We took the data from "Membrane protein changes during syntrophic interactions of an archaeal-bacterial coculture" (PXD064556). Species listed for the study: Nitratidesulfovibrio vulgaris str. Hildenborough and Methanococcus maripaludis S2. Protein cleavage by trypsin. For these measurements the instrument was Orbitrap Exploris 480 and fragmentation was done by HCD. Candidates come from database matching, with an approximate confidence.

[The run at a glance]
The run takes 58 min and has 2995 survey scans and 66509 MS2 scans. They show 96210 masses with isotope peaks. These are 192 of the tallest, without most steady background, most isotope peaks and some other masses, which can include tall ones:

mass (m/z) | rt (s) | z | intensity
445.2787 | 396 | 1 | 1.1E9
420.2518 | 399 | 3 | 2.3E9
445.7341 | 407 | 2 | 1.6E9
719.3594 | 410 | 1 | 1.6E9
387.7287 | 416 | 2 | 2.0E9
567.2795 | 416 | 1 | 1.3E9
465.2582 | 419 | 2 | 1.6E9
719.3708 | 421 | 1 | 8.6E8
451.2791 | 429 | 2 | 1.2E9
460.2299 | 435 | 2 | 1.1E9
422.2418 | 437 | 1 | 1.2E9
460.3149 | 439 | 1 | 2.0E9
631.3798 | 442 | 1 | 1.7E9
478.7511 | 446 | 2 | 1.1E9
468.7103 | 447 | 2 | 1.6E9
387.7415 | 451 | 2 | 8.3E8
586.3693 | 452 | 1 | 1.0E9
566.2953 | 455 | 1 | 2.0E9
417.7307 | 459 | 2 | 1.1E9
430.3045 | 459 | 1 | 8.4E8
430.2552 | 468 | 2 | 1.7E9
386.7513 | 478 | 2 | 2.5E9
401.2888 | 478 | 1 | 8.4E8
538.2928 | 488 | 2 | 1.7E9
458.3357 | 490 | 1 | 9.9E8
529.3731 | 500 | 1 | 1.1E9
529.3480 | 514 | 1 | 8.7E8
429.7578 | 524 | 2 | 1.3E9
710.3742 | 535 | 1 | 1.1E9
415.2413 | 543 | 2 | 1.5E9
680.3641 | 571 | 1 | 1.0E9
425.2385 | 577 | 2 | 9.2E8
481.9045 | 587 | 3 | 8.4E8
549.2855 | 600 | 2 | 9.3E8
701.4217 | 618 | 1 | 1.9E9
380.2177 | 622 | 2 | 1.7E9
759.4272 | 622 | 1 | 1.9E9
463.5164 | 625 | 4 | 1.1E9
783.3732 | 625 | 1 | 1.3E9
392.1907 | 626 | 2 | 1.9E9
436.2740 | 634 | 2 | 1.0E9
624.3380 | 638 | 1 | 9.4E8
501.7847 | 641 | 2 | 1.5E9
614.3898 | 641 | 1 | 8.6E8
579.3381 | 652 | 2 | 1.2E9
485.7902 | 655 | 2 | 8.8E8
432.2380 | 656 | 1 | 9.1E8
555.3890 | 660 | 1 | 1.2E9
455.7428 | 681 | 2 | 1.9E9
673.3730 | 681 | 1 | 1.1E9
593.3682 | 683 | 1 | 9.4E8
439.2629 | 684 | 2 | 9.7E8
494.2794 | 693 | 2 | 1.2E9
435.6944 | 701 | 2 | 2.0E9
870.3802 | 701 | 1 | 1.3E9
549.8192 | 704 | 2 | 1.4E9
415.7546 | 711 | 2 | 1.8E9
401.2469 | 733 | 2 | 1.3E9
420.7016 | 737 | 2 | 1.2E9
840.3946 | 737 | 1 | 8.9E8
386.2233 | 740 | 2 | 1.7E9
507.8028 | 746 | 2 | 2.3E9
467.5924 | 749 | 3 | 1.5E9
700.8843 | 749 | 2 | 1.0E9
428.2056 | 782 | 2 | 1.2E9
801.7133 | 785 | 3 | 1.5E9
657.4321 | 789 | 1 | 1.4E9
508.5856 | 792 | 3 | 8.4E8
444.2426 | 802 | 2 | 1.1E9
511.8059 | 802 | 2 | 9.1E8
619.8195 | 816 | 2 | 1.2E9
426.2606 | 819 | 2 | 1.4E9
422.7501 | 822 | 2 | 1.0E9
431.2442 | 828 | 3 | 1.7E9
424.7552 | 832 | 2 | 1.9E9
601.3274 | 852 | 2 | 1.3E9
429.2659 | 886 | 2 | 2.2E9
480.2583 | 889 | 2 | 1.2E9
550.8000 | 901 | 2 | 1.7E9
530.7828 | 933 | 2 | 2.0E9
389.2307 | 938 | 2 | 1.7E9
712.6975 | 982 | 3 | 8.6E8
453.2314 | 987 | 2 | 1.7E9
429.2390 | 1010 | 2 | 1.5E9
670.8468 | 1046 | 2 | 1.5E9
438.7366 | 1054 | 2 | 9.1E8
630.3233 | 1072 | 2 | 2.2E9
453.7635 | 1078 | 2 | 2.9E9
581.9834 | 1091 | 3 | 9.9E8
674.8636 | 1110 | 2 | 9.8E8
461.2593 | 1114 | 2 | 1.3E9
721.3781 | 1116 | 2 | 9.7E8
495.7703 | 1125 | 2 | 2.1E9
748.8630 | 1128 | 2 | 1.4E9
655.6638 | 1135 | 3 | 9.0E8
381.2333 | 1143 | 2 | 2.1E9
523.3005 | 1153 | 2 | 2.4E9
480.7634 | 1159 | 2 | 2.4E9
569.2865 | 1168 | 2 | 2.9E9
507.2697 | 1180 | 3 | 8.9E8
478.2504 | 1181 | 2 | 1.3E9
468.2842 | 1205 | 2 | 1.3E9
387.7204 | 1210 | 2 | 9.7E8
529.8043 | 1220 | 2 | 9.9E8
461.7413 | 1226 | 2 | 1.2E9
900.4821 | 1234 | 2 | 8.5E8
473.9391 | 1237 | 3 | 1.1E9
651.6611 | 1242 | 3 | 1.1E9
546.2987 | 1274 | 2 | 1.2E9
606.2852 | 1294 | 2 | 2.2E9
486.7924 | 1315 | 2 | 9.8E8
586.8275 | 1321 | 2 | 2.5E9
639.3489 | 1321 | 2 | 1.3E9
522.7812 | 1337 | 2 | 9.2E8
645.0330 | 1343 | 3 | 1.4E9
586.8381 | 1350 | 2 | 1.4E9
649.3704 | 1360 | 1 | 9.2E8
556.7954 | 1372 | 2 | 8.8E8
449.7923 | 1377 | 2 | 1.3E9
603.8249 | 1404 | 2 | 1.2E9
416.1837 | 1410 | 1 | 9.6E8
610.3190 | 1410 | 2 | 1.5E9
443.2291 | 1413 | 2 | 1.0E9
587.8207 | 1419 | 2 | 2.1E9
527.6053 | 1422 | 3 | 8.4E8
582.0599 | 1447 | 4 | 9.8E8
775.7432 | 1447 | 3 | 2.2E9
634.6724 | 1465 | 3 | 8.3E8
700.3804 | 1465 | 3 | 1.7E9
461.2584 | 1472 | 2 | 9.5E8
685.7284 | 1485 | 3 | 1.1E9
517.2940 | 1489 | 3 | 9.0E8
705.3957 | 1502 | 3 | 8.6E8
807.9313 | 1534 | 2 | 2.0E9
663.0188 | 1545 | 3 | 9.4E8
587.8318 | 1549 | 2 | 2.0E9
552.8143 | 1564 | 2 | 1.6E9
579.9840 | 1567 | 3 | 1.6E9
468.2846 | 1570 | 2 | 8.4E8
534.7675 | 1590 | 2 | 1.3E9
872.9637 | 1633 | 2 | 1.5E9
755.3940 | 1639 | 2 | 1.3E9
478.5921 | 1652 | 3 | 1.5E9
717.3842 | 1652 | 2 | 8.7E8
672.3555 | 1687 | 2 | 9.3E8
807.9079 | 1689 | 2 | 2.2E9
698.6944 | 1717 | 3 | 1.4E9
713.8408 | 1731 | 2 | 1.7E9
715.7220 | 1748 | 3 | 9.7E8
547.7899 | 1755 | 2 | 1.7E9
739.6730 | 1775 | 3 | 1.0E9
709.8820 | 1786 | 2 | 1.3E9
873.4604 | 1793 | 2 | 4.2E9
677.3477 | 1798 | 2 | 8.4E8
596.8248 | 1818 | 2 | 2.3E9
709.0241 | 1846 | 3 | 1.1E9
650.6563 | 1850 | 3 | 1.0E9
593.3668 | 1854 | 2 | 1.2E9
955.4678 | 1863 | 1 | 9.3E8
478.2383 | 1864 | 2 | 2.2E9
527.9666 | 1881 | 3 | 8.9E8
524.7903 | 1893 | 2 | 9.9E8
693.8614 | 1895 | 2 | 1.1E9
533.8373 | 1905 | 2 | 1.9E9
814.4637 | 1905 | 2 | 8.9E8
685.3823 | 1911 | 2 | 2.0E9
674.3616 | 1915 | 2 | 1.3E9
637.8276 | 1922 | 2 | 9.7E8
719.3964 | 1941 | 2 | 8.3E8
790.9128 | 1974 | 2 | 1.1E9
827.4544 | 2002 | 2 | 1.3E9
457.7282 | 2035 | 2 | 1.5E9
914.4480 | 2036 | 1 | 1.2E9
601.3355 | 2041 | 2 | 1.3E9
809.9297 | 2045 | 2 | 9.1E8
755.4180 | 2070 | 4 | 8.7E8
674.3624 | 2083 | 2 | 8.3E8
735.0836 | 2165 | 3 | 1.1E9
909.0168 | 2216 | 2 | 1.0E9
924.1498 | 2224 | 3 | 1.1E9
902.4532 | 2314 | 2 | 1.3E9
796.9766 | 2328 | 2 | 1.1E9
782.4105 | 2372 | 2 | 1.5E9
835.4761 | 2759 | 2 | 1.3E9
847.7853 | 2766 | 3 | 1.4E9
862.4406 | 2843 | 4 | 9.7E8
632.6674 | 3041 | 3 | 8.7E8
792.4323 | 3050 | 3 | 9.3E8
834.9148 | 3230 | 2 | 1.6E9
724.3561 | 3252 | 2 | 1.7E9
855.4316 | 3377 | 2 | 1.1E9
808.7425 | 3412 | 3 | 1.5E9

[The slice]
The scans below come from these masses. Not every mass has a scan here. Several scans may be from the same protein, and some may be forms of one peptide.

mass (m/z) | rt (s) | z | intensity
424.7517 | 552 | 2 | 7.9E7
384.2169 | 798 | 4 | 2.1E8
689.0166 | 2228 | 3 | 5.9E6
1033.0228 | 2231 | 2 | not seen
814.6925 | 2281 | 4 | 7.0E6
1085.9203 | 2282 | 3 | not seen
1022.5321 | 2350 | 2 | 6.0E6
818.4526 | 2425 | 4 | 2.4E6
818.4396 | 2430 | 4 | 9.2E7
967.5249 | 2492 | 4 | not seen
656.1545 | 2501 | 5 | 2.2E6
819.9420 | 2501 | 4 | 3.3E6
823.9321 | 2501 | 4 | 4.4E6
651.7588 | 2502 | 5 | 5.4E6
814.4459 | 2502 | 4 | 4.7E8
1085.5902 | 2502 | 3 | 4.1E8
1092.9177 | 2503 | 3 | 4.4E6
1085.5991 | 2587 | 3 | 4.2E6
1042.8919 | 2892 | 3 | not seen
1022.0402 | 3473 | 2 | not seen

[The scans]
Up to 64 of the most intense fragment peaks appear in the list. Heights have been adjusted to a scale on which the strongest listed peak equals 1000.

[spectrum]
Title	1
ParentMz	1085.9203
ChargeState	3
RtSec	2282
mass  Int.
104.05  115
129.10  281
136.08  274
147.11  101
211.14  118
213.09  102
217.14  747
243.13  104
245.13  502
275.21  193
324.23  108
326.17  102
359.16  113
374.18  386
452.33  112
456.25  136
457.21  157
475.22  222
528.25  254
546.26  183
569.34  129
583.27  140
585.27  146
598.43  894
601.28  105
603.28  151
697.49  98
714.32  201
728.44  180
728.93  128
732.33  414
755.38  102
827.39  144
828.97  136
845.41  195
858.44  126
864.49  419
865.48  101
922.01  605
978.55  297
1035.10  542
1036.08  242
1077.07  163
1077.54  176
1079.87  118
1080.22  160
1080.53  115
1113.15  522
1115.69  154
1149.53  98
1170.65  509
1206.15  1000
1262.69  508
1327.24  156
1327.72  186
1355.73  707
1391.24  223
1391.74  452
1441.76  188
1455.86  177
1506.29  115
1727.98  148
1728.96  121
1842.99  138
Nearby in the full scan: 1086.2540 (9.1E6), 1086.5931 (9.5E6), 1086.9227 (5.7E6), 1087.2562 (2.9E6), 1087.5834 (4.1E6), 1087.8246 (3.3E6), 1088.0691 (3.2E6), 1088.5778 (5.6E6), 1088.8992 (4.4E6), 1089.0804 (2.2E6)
Candidate peptides:
1) MLETAGEIADGVLIN[Deamidated]ASNPKDFEAAVPLIKK, secure, 98%
Peaks accounted for: 1206.15 y23++, 598.43 y5, 217.14 a2, 1355.73 y26++, 922.01 y17++, 1035.10 y19++, 1113.15 y21++, 1170.65 y22++, 1262.69 y24++, 245.13 b2, 1391.74 y27++ iso1, 864.49 y16++, 732.33 b7, 374.18 b3, 978.55 y18++, 129.10 y1-H2O, 528.25 b5-H2O, 1391.24 y27++, 475.22 b4, 714.32 b7-H2O, 845.41 b8, 275.21 y2, 1441.76 y28++, 546.26 b5, 728.44 y13++, 1455.86 y13, 1080.22 prec-NH3+++, 457.21 b4-H2O, 1327.24 y25++, 1115.69 y10, 603.28 b6, 1727.98 y16, 585.27 b6-H2O, 827.39 b8-H2O, 1842.99 y17, 828.97 y15++, 211.14 internal-PL, 104.05 immonium M, 1506.29 y29++, 359.16 internal-ETAG, 452.33 internal-PLIK, 324.23 internal-PLI, 243.13 internal-LE, 147.11 y1, 697.49 y6

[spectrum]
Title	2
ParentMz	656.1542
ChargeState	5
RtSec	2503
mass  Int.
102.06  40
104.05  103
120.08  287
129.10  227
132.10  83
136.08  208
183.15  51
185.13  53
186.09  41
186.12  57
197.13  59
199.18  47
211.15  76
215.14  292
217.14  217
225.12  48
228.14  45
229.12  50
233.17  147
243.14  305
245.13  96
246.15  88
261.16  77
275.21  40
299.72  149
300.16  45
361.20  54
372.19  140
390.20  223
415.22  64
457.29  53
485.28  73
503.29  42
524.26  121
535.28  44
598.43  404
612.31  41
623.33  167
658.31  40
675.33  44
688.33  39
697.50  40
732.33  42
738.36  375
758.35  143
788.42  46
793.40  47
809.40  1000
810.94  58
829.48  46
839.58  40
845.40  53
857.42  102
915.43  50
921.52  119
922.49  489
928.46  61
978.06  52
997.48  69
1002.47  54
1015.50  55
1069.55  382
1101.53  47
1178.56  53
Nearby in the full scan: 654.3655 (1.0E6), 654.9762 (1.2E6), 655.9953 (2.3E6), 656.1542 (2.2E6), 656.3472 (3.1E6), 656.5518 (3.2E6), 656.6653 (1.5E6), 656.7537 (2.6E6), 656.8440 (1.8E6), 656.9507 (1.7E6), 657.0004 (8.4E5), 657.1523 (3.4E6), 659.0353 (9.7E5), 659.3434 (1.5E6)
Candidate peptides:
1) MLETAGEIADGVLINASNPKDFEAAVPLIKK + a sodium ion in place of a proton (+21.982 Da) (site open), uncertain, 40%
Peaks accounted for: 598.43 y5, 120.08 immonium F, 129.10 y1-H2O, 217.14 a2, 299.72 y5++, 921.52 y17++, 104.05 immonium M, 245.13 b2, 415.22 internal-LETA, 1015.50 b20-NH3++, 978.06 y18++, 300.16 internal-GEI, 732.33 b7, 839.58 y8, 275.21 y2, 697.50 y6, 102.06 immonium E, 688.33 internal-PKDFEA

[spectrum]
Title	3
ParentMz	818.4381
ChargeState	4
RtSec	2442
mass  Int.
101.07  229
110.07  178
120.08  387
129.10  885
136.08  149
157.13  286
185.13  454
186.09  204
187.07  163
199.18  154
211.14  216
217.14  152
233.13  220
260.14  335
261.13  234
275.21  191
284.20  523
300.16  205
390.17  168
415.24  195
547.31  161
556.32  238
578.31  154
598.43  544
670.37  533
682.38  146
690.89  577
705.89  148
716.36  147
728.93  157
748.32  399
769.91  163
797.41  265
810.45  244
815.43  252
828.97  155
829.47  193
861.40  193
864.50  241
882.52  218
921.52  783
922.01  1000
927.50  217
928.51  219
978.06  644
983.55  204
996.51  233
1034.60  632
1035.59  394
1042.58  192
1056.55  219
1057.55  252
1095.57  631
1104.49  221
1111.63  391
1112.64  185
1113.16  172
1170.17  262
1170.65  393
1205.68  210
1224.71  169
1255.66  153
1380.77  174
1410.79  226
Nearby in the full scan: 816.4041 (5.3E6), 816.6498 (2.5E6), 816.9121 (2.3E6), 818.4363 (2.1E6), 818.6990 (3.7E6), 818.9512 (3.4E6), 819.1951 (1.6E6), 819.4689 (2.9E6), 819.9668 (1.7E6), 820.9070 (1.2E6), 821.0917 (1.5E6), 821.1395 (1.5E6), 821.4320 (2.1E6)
Relative to scan 1, the neutral mass is about 14.98 Da heavier. The peaks in common include scan 1's y2, y5, y15++ and y16++.
Candidate peptides:
1) M[Oxidation]LETAGEIADGVLINASNPKDFEAAVPLIKK, secure, 99%
Peaks accounted for: 922.01 y17++ iso1, 129.10 y1-H2O, 921.52 y17++, 978.06 y18++, 1034.60 y19++, 598.43 y5, 748.32 b7, 120.08 immonium F, 797.41 b8-CH4SO, 1170.17 y22++, 864.50 y16++, 261.13 b2, 1104.49 b11, 233.13 a2, 927.50 y27+++, 1205.68 y23++, 300.16 internal-GEI, 861.40 b8, 275.21 y2, 1112.64 y21++, 390.17 b3, 828.97 y15++

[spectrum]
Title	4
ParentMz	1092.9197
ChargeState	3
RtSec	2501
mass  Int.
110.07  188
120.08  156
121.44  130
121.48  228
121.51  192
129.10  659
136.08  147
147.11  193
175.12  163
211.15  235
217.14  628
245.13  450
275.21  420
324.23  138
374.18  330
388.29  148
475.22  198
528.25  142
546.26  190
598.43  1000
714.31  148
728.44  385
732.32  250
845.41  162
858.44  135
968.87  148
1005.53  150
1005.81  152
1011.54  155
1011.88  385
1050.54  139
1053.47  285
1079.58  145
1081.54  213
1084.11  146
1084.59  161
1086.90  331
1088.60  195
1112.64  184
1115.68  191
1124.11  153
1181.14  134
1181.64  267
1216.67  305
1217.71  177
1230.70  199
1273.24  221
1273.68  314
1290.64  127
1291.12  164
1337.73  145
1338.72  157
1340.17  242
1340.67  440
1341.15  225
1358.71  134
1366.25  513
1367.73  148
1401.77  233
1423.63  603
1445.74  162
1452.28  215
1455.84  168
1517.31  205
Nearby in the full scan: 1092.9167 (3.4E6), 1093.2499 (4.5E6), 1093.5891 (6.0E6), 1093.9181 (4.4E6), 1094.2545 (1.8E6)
Relative to scan 3, this peptide measures about 6.01 Da heavier. The peaks in common include that scan's y2, y5 and y21++.
Candidate peptides:
1) MLETAGEIADGVLINASNPKDFEAAVPLIKK and a sodium ion in place of a proton (+21.982 Da), position not fixed by the fragments, probable, 90%
Peaks accounted for: 598.43 y5, 129.10 y1-H2O, 217.14 a2, 1366.25 y26++, 245.13 b2, 1340.67 b26++ iso1, 275.21 y2, 1011.88 y29+++ iso1, 728.44 y13++, 1086.90 prec-H2O+++, 374.18 b3, 1216.67 y23++, 1053.47 b10, 1181.64 y22++ iso1, 732.32 b7, 1340.17 b26++, 211.15 internal-PL, 1401.77 y27++, 1452.28 y28++, 1081.54 b21++, 1230.70 y11, 475.22 b4, 147.11 y1, 1115.68 y10, 546.26 b5, 1112.64 y21++, 1455.84 y13, 845.41 b8, 120.08 immonium F, 1011.54 y29+++, 714.31 b7-H2O, 388.29 y3, 1084.11 y20++, 1337.73 y25++, 528.25 b5-H2O, 324.23 internal-PLI, 1181.14 y22++, 1290.64 b25++

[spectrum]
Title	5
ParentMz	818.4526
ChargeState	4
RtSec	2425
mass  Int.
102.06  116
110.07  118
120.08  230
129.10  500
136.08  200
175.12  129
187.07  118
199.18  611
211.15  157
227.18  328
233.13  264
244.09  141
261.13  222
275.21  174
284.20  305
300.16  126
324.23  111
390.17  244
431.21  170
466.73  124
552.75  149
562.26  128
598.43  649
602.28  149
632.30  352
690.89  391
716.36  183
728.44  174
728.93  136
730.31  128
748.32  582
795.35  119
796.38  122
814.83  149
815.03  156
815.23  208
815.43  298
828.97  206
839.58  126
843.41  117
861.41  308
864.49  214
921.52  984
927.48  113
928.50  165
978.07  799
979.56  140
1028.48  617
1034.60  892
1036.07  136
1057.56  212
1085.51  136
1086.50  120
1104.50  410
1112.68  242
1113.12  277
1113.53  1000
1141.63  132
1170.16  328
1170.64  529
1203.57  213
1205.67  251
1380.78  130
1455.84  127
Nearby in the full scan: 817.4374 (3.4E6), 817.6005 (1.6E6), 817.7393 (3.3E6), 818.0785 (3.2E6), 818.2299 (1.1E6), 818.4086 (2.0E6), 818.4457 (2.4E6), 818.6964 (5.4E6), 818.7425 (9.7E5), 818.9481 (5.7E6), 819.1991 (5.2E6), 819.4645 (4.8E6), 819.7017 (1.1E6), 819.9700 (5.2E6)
Same precursor as scan 3 and at about the same time. Recurring here: that scan's y5, y15++, y16++, y17++, y18++, y19++, y22++ and y23++.
Candidate peptides:
1) M[Oxidation]LETAGEIADGVLINASNPKDFEAAVPLIKK, probable, 90%
Peaks accounted for: 921.52 y17++, 1034.60 y19++, 978.07 y18++, 598.43 y5, 199.18 internal-LI-CO, 748.32 b7, 129.10 y1-H2O, 1104.50 b11, 227.18 internal-LI, 1170.16 y22++, 861.41 b8, 233.13 a2, 1205.67 y23++, 390.17 b3, 120.08 immonium F, 261.13 b2, 864.49 y16++, 1203.57 b12, 828.97 y15++, 275.21 y2, 728.44 y13++, 211.15 internal-PL, 244.09 internal-ADG, 730.31 b7-H2O, 562.26 b5, 1455.84 y13, 300.16 internal-GEI, 839.58 y8, 1086.50 b11-H2O, 187.07 internal-GE, 843.41 b8-H2O, 102.06 immonium E, 324.23 internal-PLI

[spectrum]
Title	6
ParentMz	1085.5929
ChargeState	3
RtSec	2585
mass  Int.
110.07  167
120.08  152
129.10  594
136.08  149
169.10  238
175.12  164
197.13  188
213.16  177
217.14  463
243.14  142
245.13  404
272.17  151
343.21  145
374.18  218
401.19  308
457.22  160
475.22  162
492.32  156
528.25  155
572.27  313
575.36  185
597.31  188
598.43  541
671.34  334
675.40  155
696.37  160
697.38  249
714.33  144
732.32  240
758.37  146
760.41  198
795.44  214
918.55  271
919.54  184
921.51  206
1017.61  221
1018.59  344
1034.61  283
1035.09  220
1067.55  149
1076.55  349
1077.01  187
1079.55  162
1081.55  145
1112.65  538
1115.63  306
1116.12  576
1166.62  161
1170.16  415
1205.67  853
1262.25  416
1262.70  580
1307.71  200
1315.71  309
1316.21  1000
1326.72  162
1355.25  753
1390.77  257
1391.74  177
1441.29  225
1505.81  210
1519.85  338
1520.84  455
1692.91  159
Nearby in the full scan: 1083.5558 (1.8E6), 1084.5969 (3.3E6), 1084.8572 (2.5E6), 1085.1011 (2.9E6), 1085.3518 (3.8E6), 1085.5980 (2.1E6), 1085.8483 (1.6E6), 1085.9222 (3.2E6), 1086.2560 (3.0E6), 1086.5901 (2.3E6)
Compared with scan 1, the neutral mass is about 0.98 Da lighter. The peaks in common include that scan's b2, b3, b4, b7 and y5. Shifted by that mass, divided by the ion's charge: scan 1's y17++ to 921.51, y19++ to 1034.61, y21++ to 1112.65, y22++ to 1170.16, y23++ to 1205.67.
Candidate peptides:
1) MLETAGEIADGVLINASNPKDFEAAVPLIKK, probable, 90%
Peaks accounted for: 1205.67 y23++, 1355.25 y26++, 129.10 y1-H2O, 598.43 y5, 1112.65 y21++, 217.14 a2, 1170.16 y22++, 245.13 b2, 1034.61 y19++, 1390.77 y27++, 732.32 b7, 1441.29 y28++, 374.18 b3, 1505.81 y29++, 921.51 y17++, 475.22 b4, 457.22 b4-H2O, 528.25 b5-H2O, 120.08 immonium F

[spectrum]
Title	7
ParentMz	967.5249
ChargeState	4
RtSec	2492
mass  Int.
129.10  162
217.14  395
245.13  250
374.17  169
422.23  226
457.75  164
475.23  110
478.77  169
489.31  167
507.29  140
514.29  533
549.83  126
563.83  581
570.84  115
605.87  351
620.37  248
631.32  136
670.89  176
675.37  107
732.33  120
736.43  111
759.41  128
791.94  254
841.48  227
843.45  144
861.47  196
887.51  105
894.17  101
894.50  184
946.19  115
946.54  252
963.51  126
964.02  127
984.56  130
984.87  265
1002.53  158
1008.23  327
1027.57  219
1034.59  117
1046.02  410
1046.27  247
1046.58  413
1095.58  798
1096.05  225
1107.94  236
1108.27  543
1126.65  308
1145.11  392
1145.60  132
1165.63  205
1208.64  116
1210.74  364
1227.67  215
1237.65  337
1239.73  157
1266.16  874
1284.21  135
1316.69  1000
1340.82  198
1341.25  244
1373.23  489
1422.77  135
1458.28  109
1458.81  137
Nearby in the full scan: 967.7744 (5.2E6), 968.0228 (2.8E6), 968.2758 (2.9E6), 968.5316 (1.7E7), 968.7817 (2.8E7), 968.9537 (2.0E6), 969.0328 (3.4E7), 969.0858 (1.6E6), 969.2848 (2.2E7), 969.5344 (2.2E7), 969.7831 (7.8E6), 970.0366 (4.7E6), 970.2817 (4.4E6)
Compared with scan 6, the neutral mass is about 612.31 Da heavier. Recurring here: that scan's b2, b3, b4 and b7. Moved by the same mass, divided by the ion's charge: that scan's y5 to 1210.74 (y12 here), y17++ to 1227.67 (y24++ here).
Candidate peptides:
1) MLETAGEIADGVLINASNPKDFEAAVPLIKKGAEAAGR, probable, 90%
Peaks accounted for: 1108.27 y33+++ iso1, 217.14 a2, 1210.74 y12, 605.87 y12++, 1008.23 y30+++, 245.13 b2, 1107.94 y33+++, 1227.67 y24++, 894.50 y26+++ iso1, 374.17 b3, 631.32 y7, 1284.21 y25++, 759.41 y8, 732.33 b7, 1034.59 y20++, 946.19 y28+++, 475.23 b4, 887.51 y9, 894.17 y26+++

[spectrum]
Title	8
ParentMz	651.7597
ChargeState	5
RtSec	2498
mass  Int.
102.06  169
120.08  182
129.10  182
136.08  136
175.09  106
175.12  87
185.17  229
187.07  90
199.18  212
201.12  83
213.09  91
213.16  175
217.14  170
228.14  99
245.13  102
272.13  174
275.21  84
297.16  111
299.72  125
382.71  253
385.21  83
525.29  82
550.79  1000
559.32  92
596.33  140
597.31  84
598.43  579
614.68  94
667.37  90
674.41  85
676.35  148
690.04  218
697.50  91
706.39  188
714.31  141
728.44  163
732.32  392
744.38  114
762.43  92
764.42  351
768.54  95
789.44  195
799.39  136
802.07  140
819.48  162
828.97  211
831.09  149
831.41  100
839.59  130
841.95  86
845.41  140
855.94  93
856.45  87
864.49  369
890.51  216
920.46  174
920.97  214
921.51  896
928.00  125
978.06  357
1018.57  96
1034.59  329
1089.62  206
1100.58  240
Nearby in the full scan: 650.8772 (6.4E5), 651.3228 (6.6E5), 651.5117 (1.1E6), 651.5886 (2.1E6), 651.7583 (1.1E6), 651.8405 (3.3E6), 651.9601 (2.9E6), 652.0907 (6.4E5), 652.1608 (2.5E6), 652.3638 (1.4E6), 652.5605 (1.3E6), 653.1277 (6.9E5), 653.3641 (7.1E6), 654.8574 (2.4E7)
Same neutral mass as scan 6, at another charge. The peaks in common include scan 6's b2, b7, y5, y17++ and y19++.
Candidate peptides:
1) MLETAGEIADGVLINASNPKDFEAAVPLIKK, probable, 90%
Peaks accounted for: 921.51 y17++, 598.43 y5, 732.32 b7, 864.49 y16++, 978.06 y18++, 1034.59 y19++, 828.97 y15++, 120.08 immonium F, 129.10 y1-H2O, 272.13 internal-DGV, 217.14 a2, 102.06 immonium E, 728.44 y13++, 714.31 b7-H2O, 845.41 b8, 299.72 y5++, 245.13 b2, 768.54 y7, 614.68 y17+++, 697.50 y6, 275.21 y2, 385.21 internal-DGVL
Probable second peptide in the scan: LVAQALFELAAR (2+, m/z 651.39): 175.12 y1, 213.16 b2, 559.32 y5, 706.39 y6, 819.48 y7, 890.51 y8, 1018.57 y9, 1089.62 y10

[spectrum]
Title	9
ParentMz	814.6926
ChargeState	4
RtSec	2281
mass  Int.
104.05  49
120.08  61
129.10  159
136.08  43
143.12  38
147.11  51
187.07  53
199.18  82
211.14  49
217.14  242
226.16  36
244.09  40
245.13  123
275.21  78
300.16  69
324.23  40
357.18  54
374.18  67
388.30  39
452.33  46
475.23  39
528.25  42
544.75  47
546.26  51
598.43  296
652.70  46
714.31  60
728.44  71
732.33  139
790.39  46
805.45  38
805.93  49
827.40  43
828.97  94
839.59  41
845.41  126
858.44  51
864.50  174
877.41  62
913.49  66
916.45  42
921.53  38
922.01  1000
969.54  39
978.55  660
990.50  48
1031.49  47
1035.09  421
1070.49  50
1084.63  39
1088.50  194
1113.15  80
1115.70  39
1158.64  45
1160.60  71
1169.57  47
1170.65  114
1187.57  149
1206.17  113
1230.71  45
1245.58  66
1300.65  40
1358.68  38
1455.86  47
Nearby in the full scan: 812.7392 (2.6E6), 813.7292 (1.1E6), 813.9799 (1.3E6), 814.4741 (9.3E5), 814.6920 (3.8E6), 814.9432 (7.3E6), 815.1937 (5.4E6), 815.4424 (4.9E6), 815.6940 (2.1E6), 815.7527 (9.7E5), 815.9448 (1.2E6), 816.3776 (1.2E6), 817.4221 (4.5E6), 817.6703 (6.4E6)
The same neutral mass as scan 1, at another charge and at about the same time. Recurring here: that scan's y15++, y16++, y17++, y18++, y19++, y21++, y22++ and y23++.
Candidate peptides:
1) MLETAGEIADGVLIN[Deamidated]ASNPKDFEAAVPLIKK, secure, 98%
Peaks accounted for: 922.01 y17++, 978.55 y18++, 1035.09 y19++, 598.43 y5, 217.14 a2, 1088.50 b11, 864.50 y16++, 129.10 y1-H2O, 1187.57 b12, 732.33 b7, 845.41 b8, 245.13 b2, 1170.65 y22++, 1206.17 y23++, 828.97 y15++, 1113.15 y21++, 275.21 y2, 728.44 y13++, 300.16 internal-GEI, 374.18 b3, 913.49 y17-NH3++, 120.08 immonium F, 714.31 b7-H2O, 357.18 internal-IADG, 187.07 internal-GE, 546.26 b5, 147.11 y1, 1070.49 b11-H2O, 104.05 immonium M, 211.14 internal-PL, 1031.49 b10, 1455.86 y13, 1169.57 b12-H2O, 652.70 y18+++, 452.33 internal-PLIK, 1230.71 y11, 827.40 b8-H2O, 528.25 b5-H2O, 916.45 b9, 839.59 y8, 324.23 internal-PLI, 1300.65 b13, 244.09 internal-ADG, 969.54 y18-H2O++, 388.30 y3, 475.23 b4, 1084.63 y20++, 1115.70 y10, 226.16 internal-PK

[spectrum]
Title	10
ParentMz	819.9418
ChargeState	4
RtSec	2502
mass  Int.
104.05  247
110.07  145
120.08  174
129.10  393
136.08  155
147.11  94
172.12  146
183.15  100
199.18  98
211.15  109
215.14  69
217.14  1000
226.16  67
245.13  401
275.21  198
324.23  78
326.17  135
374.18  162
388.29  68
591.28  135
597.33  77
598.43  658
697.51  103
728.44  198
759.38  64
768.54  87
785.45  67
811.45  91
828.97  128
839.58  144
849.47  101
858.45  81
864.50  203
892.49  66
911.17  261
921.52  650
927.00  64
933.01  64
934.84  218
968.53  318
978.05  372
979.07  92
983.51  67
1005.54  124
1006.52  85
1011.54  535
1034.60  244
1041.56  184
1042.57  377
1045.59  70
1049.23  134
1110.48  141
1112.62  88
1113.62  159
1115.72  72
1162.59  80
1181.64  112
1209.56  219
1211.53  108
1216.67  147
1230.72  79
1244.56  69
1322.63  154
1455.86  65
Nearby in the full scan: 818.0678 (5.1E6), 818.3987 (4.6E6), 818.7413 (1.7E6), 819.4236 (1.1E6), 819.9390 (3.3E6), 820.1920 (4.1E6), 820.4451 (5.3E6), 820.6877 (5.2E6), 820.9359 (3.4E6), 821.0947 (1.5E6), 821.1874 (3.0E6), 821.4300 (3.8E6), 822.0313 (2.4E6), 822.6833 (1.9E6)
Same neutral mass as scan 4, in a different charge state and at about the same time. The peaks in common include scan 4's y2, y3, y5, y11, y13, y13++, y23++ and y29+++.
Candidate peptides:
1) MLETAGEIADGVLINASNPKDFEAAVPLIKK plus a sodium ion in place of a proton (+21.982 Da), site not determined, probable, 90%
Peaks accounted for: 217.14 a2, 598.43 y5, 921.52 y17++, 1011.54 y29+++, 245.13 b2, 129.10 y1-H2O, 978.05 y18++, 968.53 y28+++, 911.17 y26+++, 104.05 immonium M, 1034.60 y19++, 1209.56 b12, 934.84 y27+++, 864.50 y16++, 275.21 y2, 728.44 y13++, 120.08 immonium F, 374.18 b3, 1322.63 b13, 1216.67 y23++, 839.58 y8, 1110.48 b11, 1049.23 y30+++, 828.97 y15++, 211.15 internal-PL, 697.51 y6, 183.15 internal-PL-CO, 147.11 y1, 811.45 y23+++, 768.54 y7, 1230.72 y11, 324.23 internal-PLI, 388.29 y3, 226.16 internal-PK, 785.45 y14++, 1455.86 y13

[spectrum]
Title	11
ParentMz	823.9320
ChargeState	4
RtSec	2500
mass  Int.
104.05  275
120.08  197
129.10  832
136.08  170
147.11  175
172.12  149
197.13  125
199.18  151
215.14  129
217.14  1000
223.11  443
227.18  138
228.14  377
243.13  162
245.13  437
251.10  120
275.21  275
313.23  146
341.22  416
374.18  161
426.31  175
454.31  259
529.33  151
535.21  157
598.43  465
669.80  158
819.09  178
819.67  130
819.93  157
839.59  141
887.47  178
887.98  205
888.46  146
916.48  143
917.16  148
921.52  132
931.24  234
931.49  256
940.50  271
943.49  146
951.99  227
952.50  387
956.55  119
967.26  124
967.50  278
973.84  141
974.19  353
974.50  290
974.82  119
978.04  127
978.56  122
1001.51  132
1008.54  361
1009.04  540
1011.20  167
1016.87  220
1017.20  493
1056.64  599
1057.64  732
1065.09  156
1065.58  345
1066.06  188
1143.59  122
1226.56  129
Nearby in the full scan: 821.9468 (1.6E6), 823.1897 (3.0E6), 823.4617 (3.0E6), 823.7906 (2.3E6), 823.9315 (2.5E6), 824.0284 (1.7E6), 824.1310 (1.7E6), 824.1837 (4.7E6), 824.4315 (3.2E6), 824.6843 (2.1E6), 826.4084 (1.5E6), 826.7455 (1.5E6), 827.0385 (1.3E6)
Candidate peptides:
1) MLETAGEIADGVLINASNPKDFEAAVPLIKK and a calcium ion in place of two protons (+37.947 Da), position not fixed by the fragments, uncertain, 40%
Peaks accounted for: 217.14 a2, 129.10 y1-H2O, 1017.20 y29+++ iso1, 598.43 y5, 245.13 b2, 341.22 internal-LIN, 104.05 immonium M, 275.21 y2, 1016.87 y29+++, 120.08 immonium F, 147.11 y1, 374.18 b3, 916.48 y26+++, 839.59 y8, 973.84 y28+++, 921.52 y17++, 819.67 prec-NH3++++, 978.04 y18++

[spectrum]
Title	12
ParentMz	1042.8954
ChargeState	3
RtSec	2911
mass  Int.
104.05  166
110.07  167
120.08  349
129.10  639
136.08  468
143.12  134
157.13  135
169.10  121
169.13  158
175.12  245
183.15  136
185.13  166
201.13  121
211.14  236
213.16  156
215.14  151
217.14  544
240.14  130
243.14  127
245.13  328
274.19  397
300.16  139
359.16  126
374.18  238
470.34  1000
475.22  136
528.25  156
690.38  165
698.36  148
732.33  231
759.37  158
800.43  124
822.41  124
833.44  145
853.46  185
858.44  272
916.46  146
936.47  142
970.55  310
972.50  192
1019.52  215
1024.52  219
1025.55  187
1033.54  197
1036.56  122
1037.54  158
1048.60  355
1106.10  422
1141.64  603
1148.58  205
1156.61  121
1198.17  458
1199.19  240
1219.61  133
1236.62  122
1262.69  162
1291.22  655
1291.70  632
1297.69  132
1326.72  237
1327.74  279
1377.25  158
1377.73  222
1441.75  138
Against scan 6, the neutral mass is about 128.09 Da lighter. The peaks in common include that scan's b2, b3, b4 and b7. Moved by the same mass, divided by the ion's charge: scan 6's y5 to 470.34 (y4 here), y19++ to 970.55 (y18++ here), y21++ to 1048.60 (y20++ here), y22++ to 1106.10 (y21++ here), y23++ to 1141.64 (y22++ here).
Candidate peptides:
1) MLETAGEIADGVLINASNPKDFEAAVPLIK, probable, 90%
Peaks accounted for: 470.34 y4, 1291.22 y25++, 129.10 y1-H2O, 1141.64 y22++, 217.14 a2, 1198.17 y23++, 1106.10 y21++, 1048.60 y20++, 120.08 immonium F, 245.13 b2, 970.55 y18++, 1327.74 y12, 374.18 b3, 1326.72 y26++, 211.14 internal-PL, 732.33 b7, 104.05 immonium M, 185.13 internal-IA, 1262.69 y24++, 1377.25 y27++, 213.16 internal-VL, 528.25 b5-H2O, 215.14 internal-LE-CO, 916.46 b9, 300.16 internal-GEI, 1441.75 y28++, 475.22 b4, 183.15 internal-PL-CO, 157.13 internal-IA-CO, 243.14 internal-LE, 359.16 internal-ETAG, 800.43 y15++

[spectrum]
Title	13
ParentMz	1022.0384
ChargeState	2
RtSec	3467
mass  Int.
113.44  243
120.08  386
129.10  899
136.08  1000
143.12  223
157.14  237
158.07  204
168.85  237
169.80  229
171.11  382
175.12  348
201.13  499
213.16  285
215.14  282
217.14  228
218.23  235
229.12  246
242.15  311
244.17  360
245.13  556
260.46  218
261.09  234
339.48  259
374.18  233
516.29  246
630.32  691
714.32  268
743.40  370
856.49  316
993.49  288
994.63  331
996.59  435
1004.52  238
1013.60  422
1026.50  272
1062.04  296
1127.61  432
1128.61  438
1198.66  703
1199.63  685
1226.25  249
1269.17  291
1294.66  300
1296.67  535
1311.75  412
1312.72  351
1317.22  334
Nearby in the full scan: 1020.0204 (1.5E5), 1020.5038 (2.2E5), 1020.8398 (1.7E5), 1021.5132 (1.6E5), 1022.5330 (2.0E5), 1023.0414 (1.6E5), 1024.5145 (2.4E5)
Compared with scan 1, this peptide measures about 1212.68 Da lighter. Shared peaks include that scan's b2 and b3. Moved by the same mass: that scan's y17 to 630.32 (y6 here).
Candidate peptides:
1) MLETAGEIADGVLINASNPK, probable, 90%
Peaks accounted for: 129.10 y1-H2O, 1198.66 y12, 630.32 y6, 245.13 b2, 1128.61 y11 iso1, 1127.61 y11, 1311.75 y13, 743.40 y7, 244.17 y2, 856.49 y8, 714.32 b7-H2O, 516.29 y5, 374.18 b3, 217.14 a2

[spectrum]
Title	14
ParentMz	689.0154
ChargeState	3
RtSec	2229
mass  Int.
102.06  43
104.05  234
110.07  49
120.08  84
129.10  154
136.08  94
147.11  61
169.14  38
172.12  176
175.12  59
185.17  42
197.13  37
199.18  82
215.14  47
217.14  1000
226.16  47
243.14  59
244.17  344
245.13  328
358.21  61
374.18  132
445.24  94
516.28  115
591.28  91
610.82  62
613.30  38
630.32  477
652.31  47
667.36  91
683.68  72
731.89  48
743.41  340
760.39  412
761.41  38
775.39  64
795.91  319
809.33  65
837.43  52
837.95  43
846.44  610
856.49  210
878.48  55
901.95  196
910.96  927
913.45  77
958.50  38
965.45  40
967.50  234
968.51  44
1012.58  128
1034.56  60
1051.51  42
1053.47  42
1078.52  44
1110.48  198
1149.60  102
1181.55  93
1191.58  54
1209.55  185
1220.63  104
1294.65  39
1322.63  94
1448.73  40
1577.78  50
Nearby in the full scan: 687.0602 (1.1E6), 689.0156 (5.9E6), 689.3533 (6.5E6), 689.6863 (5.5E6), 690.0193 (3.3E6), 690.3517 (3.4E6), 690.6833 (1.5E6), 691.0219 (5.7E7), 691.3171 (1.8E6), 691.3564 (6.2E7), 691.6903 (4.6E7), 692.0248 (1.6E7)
Against scan 13, this peptide measures about 21.96 Da heavier. Recurring here: scan 13's b2, b3, y2, y5, y6, y7 and y8. Shifted by that mass: scan 13's y12 to 1220.63.
Candidate peptides:
1) MLETAGEIADGVLINASNPK + a sodium ion in place of a proton (+21.982 Da) (site open), probable, 90%
Peaks accounted for: 217.14 a2, 910.96 y18++, 846.44 y17++, 630.32 y6, 760.39 y15++, 244.17 y2, 743.41 y7, 245.13 b2, 795.91 y16++, 104.05 immonium M, 967.50 y19++, 856.49 y8, 1110.48 b11, 901.95 y18-H2O++, 1209.55 b12, 129.10 y1-H2O, 374.18 b3, 1012.58 y10, 516.28 y5, 1220.63 y12, 1149.60 y11, 1322.63 b13, 445.24 y4, 1181.55 a12, 667.36 y13++, 610.82 y12++, 358.21 y3, 147.11 y1, 243.14 internal-LE, 837.43 y17-H2O++, 731.89 y14++, 226.16 y2-H2O, 215.14 internal-LE-CO, 102.06 immonium E, 958.50 y19-H2O++, 613.30 y6-NH3

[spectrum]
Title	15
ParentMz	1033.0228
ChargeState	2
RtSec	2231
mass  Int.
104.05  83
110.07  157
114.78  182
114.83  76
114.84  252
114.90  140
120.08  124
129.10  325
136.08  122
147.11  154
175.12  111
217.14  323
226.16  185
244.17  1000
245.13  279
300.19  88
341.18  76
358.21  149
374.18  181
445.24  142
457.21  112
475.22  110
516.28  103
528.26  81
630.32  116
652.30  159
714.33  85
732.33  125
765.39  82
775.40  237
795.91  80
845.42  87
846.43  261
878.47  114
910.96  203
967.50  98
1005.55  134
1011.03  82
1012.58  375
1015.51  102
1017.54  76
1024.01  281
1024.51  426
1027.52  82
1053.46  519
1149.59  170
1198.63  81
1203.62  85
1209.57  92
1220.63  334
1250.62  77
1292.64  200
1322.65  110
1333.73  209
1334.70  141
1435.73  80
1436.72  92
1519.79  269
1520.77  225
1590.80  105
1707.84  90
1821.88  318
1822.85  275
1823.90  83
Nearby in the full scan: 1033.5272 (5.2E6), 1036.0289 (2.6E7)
The same neutral mass as scan 14, at another charge and at about the same time. The peaks in common include scan 14's y6, y10, y11, y12, y16++, y17++, y18++ and y19++.
Candidate peptides:
1) MLETAGEIADGVLINASNPK with a sodium ion in place of a proton (+21.982 Da) (unlocalised), probable, 90%
Peaks accounted for: 244.17 y2, 1053.46 b10, 1024.51 prec-NH3++, 1012.58 y10, 1220.63 y12, 129.10 y1-H2O, 217.14 a2, 1821.88 b18, 1024.01 prec-H2O++, 245.13 b2, 1519.79 y15, 846.43 y17++, 1333.73 y13, 910.96 y18++, 226.16 y2-H2O, 374.18 b3, 1149.59 y11, 147.11 y1, 358.21 y3, 445.24 y4, 732.33 b7, 630.32 y6, 457.21 b4-H2O, 475.22 b4, 1322.65 b13, 1590.80 y16, 516.28 y5, 967.50 y19++, 1209.57 b12, 1707.84 b17, 845.42 b8, 1203.62 y12-NH3, 104.05 immonium M, 528.26 b5-H2O, 795.91 y16++, 1435.73 b14, 341.18 y3-NH3

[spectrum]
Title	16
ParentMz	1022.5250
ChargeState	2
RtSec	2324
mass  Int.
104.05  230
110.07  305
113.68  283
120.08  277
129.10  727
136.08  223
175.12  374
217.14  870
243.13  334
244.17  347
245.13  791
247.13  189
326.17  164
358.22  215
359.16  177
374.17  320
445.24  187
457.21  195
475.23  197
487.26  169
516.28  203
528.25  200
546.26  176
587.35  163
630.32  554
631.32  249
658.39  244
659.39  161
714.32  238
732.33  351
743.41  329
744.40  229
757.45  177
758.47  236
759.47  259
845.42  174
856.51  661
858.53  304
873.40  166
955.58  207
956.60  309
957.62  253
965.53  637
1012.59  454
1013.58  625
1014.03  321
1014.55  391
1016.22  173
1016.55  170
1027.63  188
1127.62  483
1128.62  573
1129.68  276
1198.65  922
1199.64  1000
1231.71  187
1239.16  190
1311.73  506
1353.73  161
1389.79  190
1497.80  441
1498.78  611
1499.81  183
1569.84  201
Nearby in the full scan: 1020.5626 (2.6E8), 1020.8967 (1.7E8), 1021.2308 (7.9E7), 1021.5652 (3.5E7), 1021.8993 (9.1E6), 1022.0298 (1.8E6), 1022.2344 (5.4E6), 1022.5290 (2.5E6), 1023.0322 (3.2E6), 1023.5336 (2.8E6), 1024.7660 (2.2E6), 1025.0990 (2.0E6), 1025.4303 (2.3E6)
Candidate peptides:
1) MLETAGEIADGVLINASNPK selected as M+1, probable, 85%
Peaks accounted for: 1198.65 y12, 217.14 a2, 245.13 b2, 129.10 y1-H2O, 856.51 y8, 1128.62 y11 iso1, 630.32 y6, 1311.73 y13, 1127.62 y11, 1012.59 y10, 1497.80 y15, 732.33 b7, 244.17 y2, 243.13 internal-LE, 743.41 y7, 374.17 b3, 714.32 b7-H2O, 104.05 immonium M, 358.22 y3, 516.28 y5, 528.25 b5-H2O, 475.23 b4, 457.21 b4-H2O, 445.24 y4, 359.16 internal-ETAG, 546.26 b5, 845.42 b8

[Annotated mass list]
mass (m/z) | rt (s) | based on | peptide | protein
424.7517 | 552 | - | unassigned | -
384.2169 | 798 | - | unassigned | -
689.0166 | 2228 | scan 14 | MLETAGEIADGVLINASNPK with a sodium ion in place of a proton (+21.982 Da); the site is not settled | mer
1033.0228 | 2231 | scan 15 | MLETAGEIADGVLINASNPK + a sodium ion in place of a proton (+21.982 Da) (site open) | mer
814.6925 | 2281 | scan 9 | MLETAGEIADGVLIN[Deamidated]ASNPKDFEAAVPLIKK | mer
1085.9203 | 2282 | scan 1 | MLETAGEIADGVLIN[Deamidated]ASNPKDFEAAVPLIKK | mer
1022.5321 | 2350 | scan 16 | MLETAGEIADGVLINASNPK selected as M+1 | mer
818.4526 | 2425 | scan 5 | M[Oxidation]LETAGEIADGVLINASNPKDFEAAVPLIKK | mer
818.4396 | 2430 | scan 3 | M[Oxidation]LETAGEIADGVLINASNPKDFEAAVPLIKK | mer
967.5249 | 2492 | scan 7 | MLETAGEIADGVLINASNPKDFEAAVPLIKKGAEAAGR | mer
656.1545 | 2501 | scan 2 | MLETAGEIADGVLINASNPKDFEAAVPLIKK plus a sodium ion in place of a proton (+21.982 Da), site not determined (only a guess) | mer, if the peptide is right
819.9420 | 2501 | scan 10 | MLETAGEIADGVLINASNPKDFEAAVPLIKK + a sodium ion in place of a proton (+21.982 Da) (site open) | mer
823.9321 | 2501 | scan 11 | MLETAGEIADGVLINASNPKDFEAAVPLIKK, carrying a calcium ion in place of two protons (+37.947 Da) at an undetermined site (only a guess) | mer, if the peptide is right
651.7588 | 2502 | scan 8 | MLETAGEIADGVLINASNPKDFEAAVPLIKK | mer
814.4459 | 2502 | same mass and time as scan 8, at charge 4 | MLETAGEIADGVLINASNPKDFEAAVPLIKK | mer
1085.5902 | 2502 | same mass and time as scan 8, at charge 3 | MLETAGEIADGVLINASNPKDFEAAVPLIKK | mer
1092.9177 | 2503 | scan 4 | MLETAGEIADGVLINASNPKDFEAAVPLIKK plus a sodium ion in place of a proton (+21.982 Da), site not determined | mer
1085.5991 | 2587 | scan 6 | MLETAGEIADGVLINASNPKDFEAAVPLIKK | mer
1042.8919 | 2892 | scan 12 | MLETAGEIADGVLINASNPKDFEAAVPLIK | mer
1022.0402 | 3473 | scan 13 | MLETAGEIADGVLINASNPK | mer

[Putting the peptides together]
- Scans 1, 3, 4, 5, 6, 7, 8, 9, 10, 12, 13, 14, 15 and 16: 4 peptides of 5,10-methylenetetrahydromethanopterin reductase (mer, Q6M159, Methanococcus maripaludis). These scans cover residues 155-192 of its 320 residues. Scans 2 and 11 may belong here too.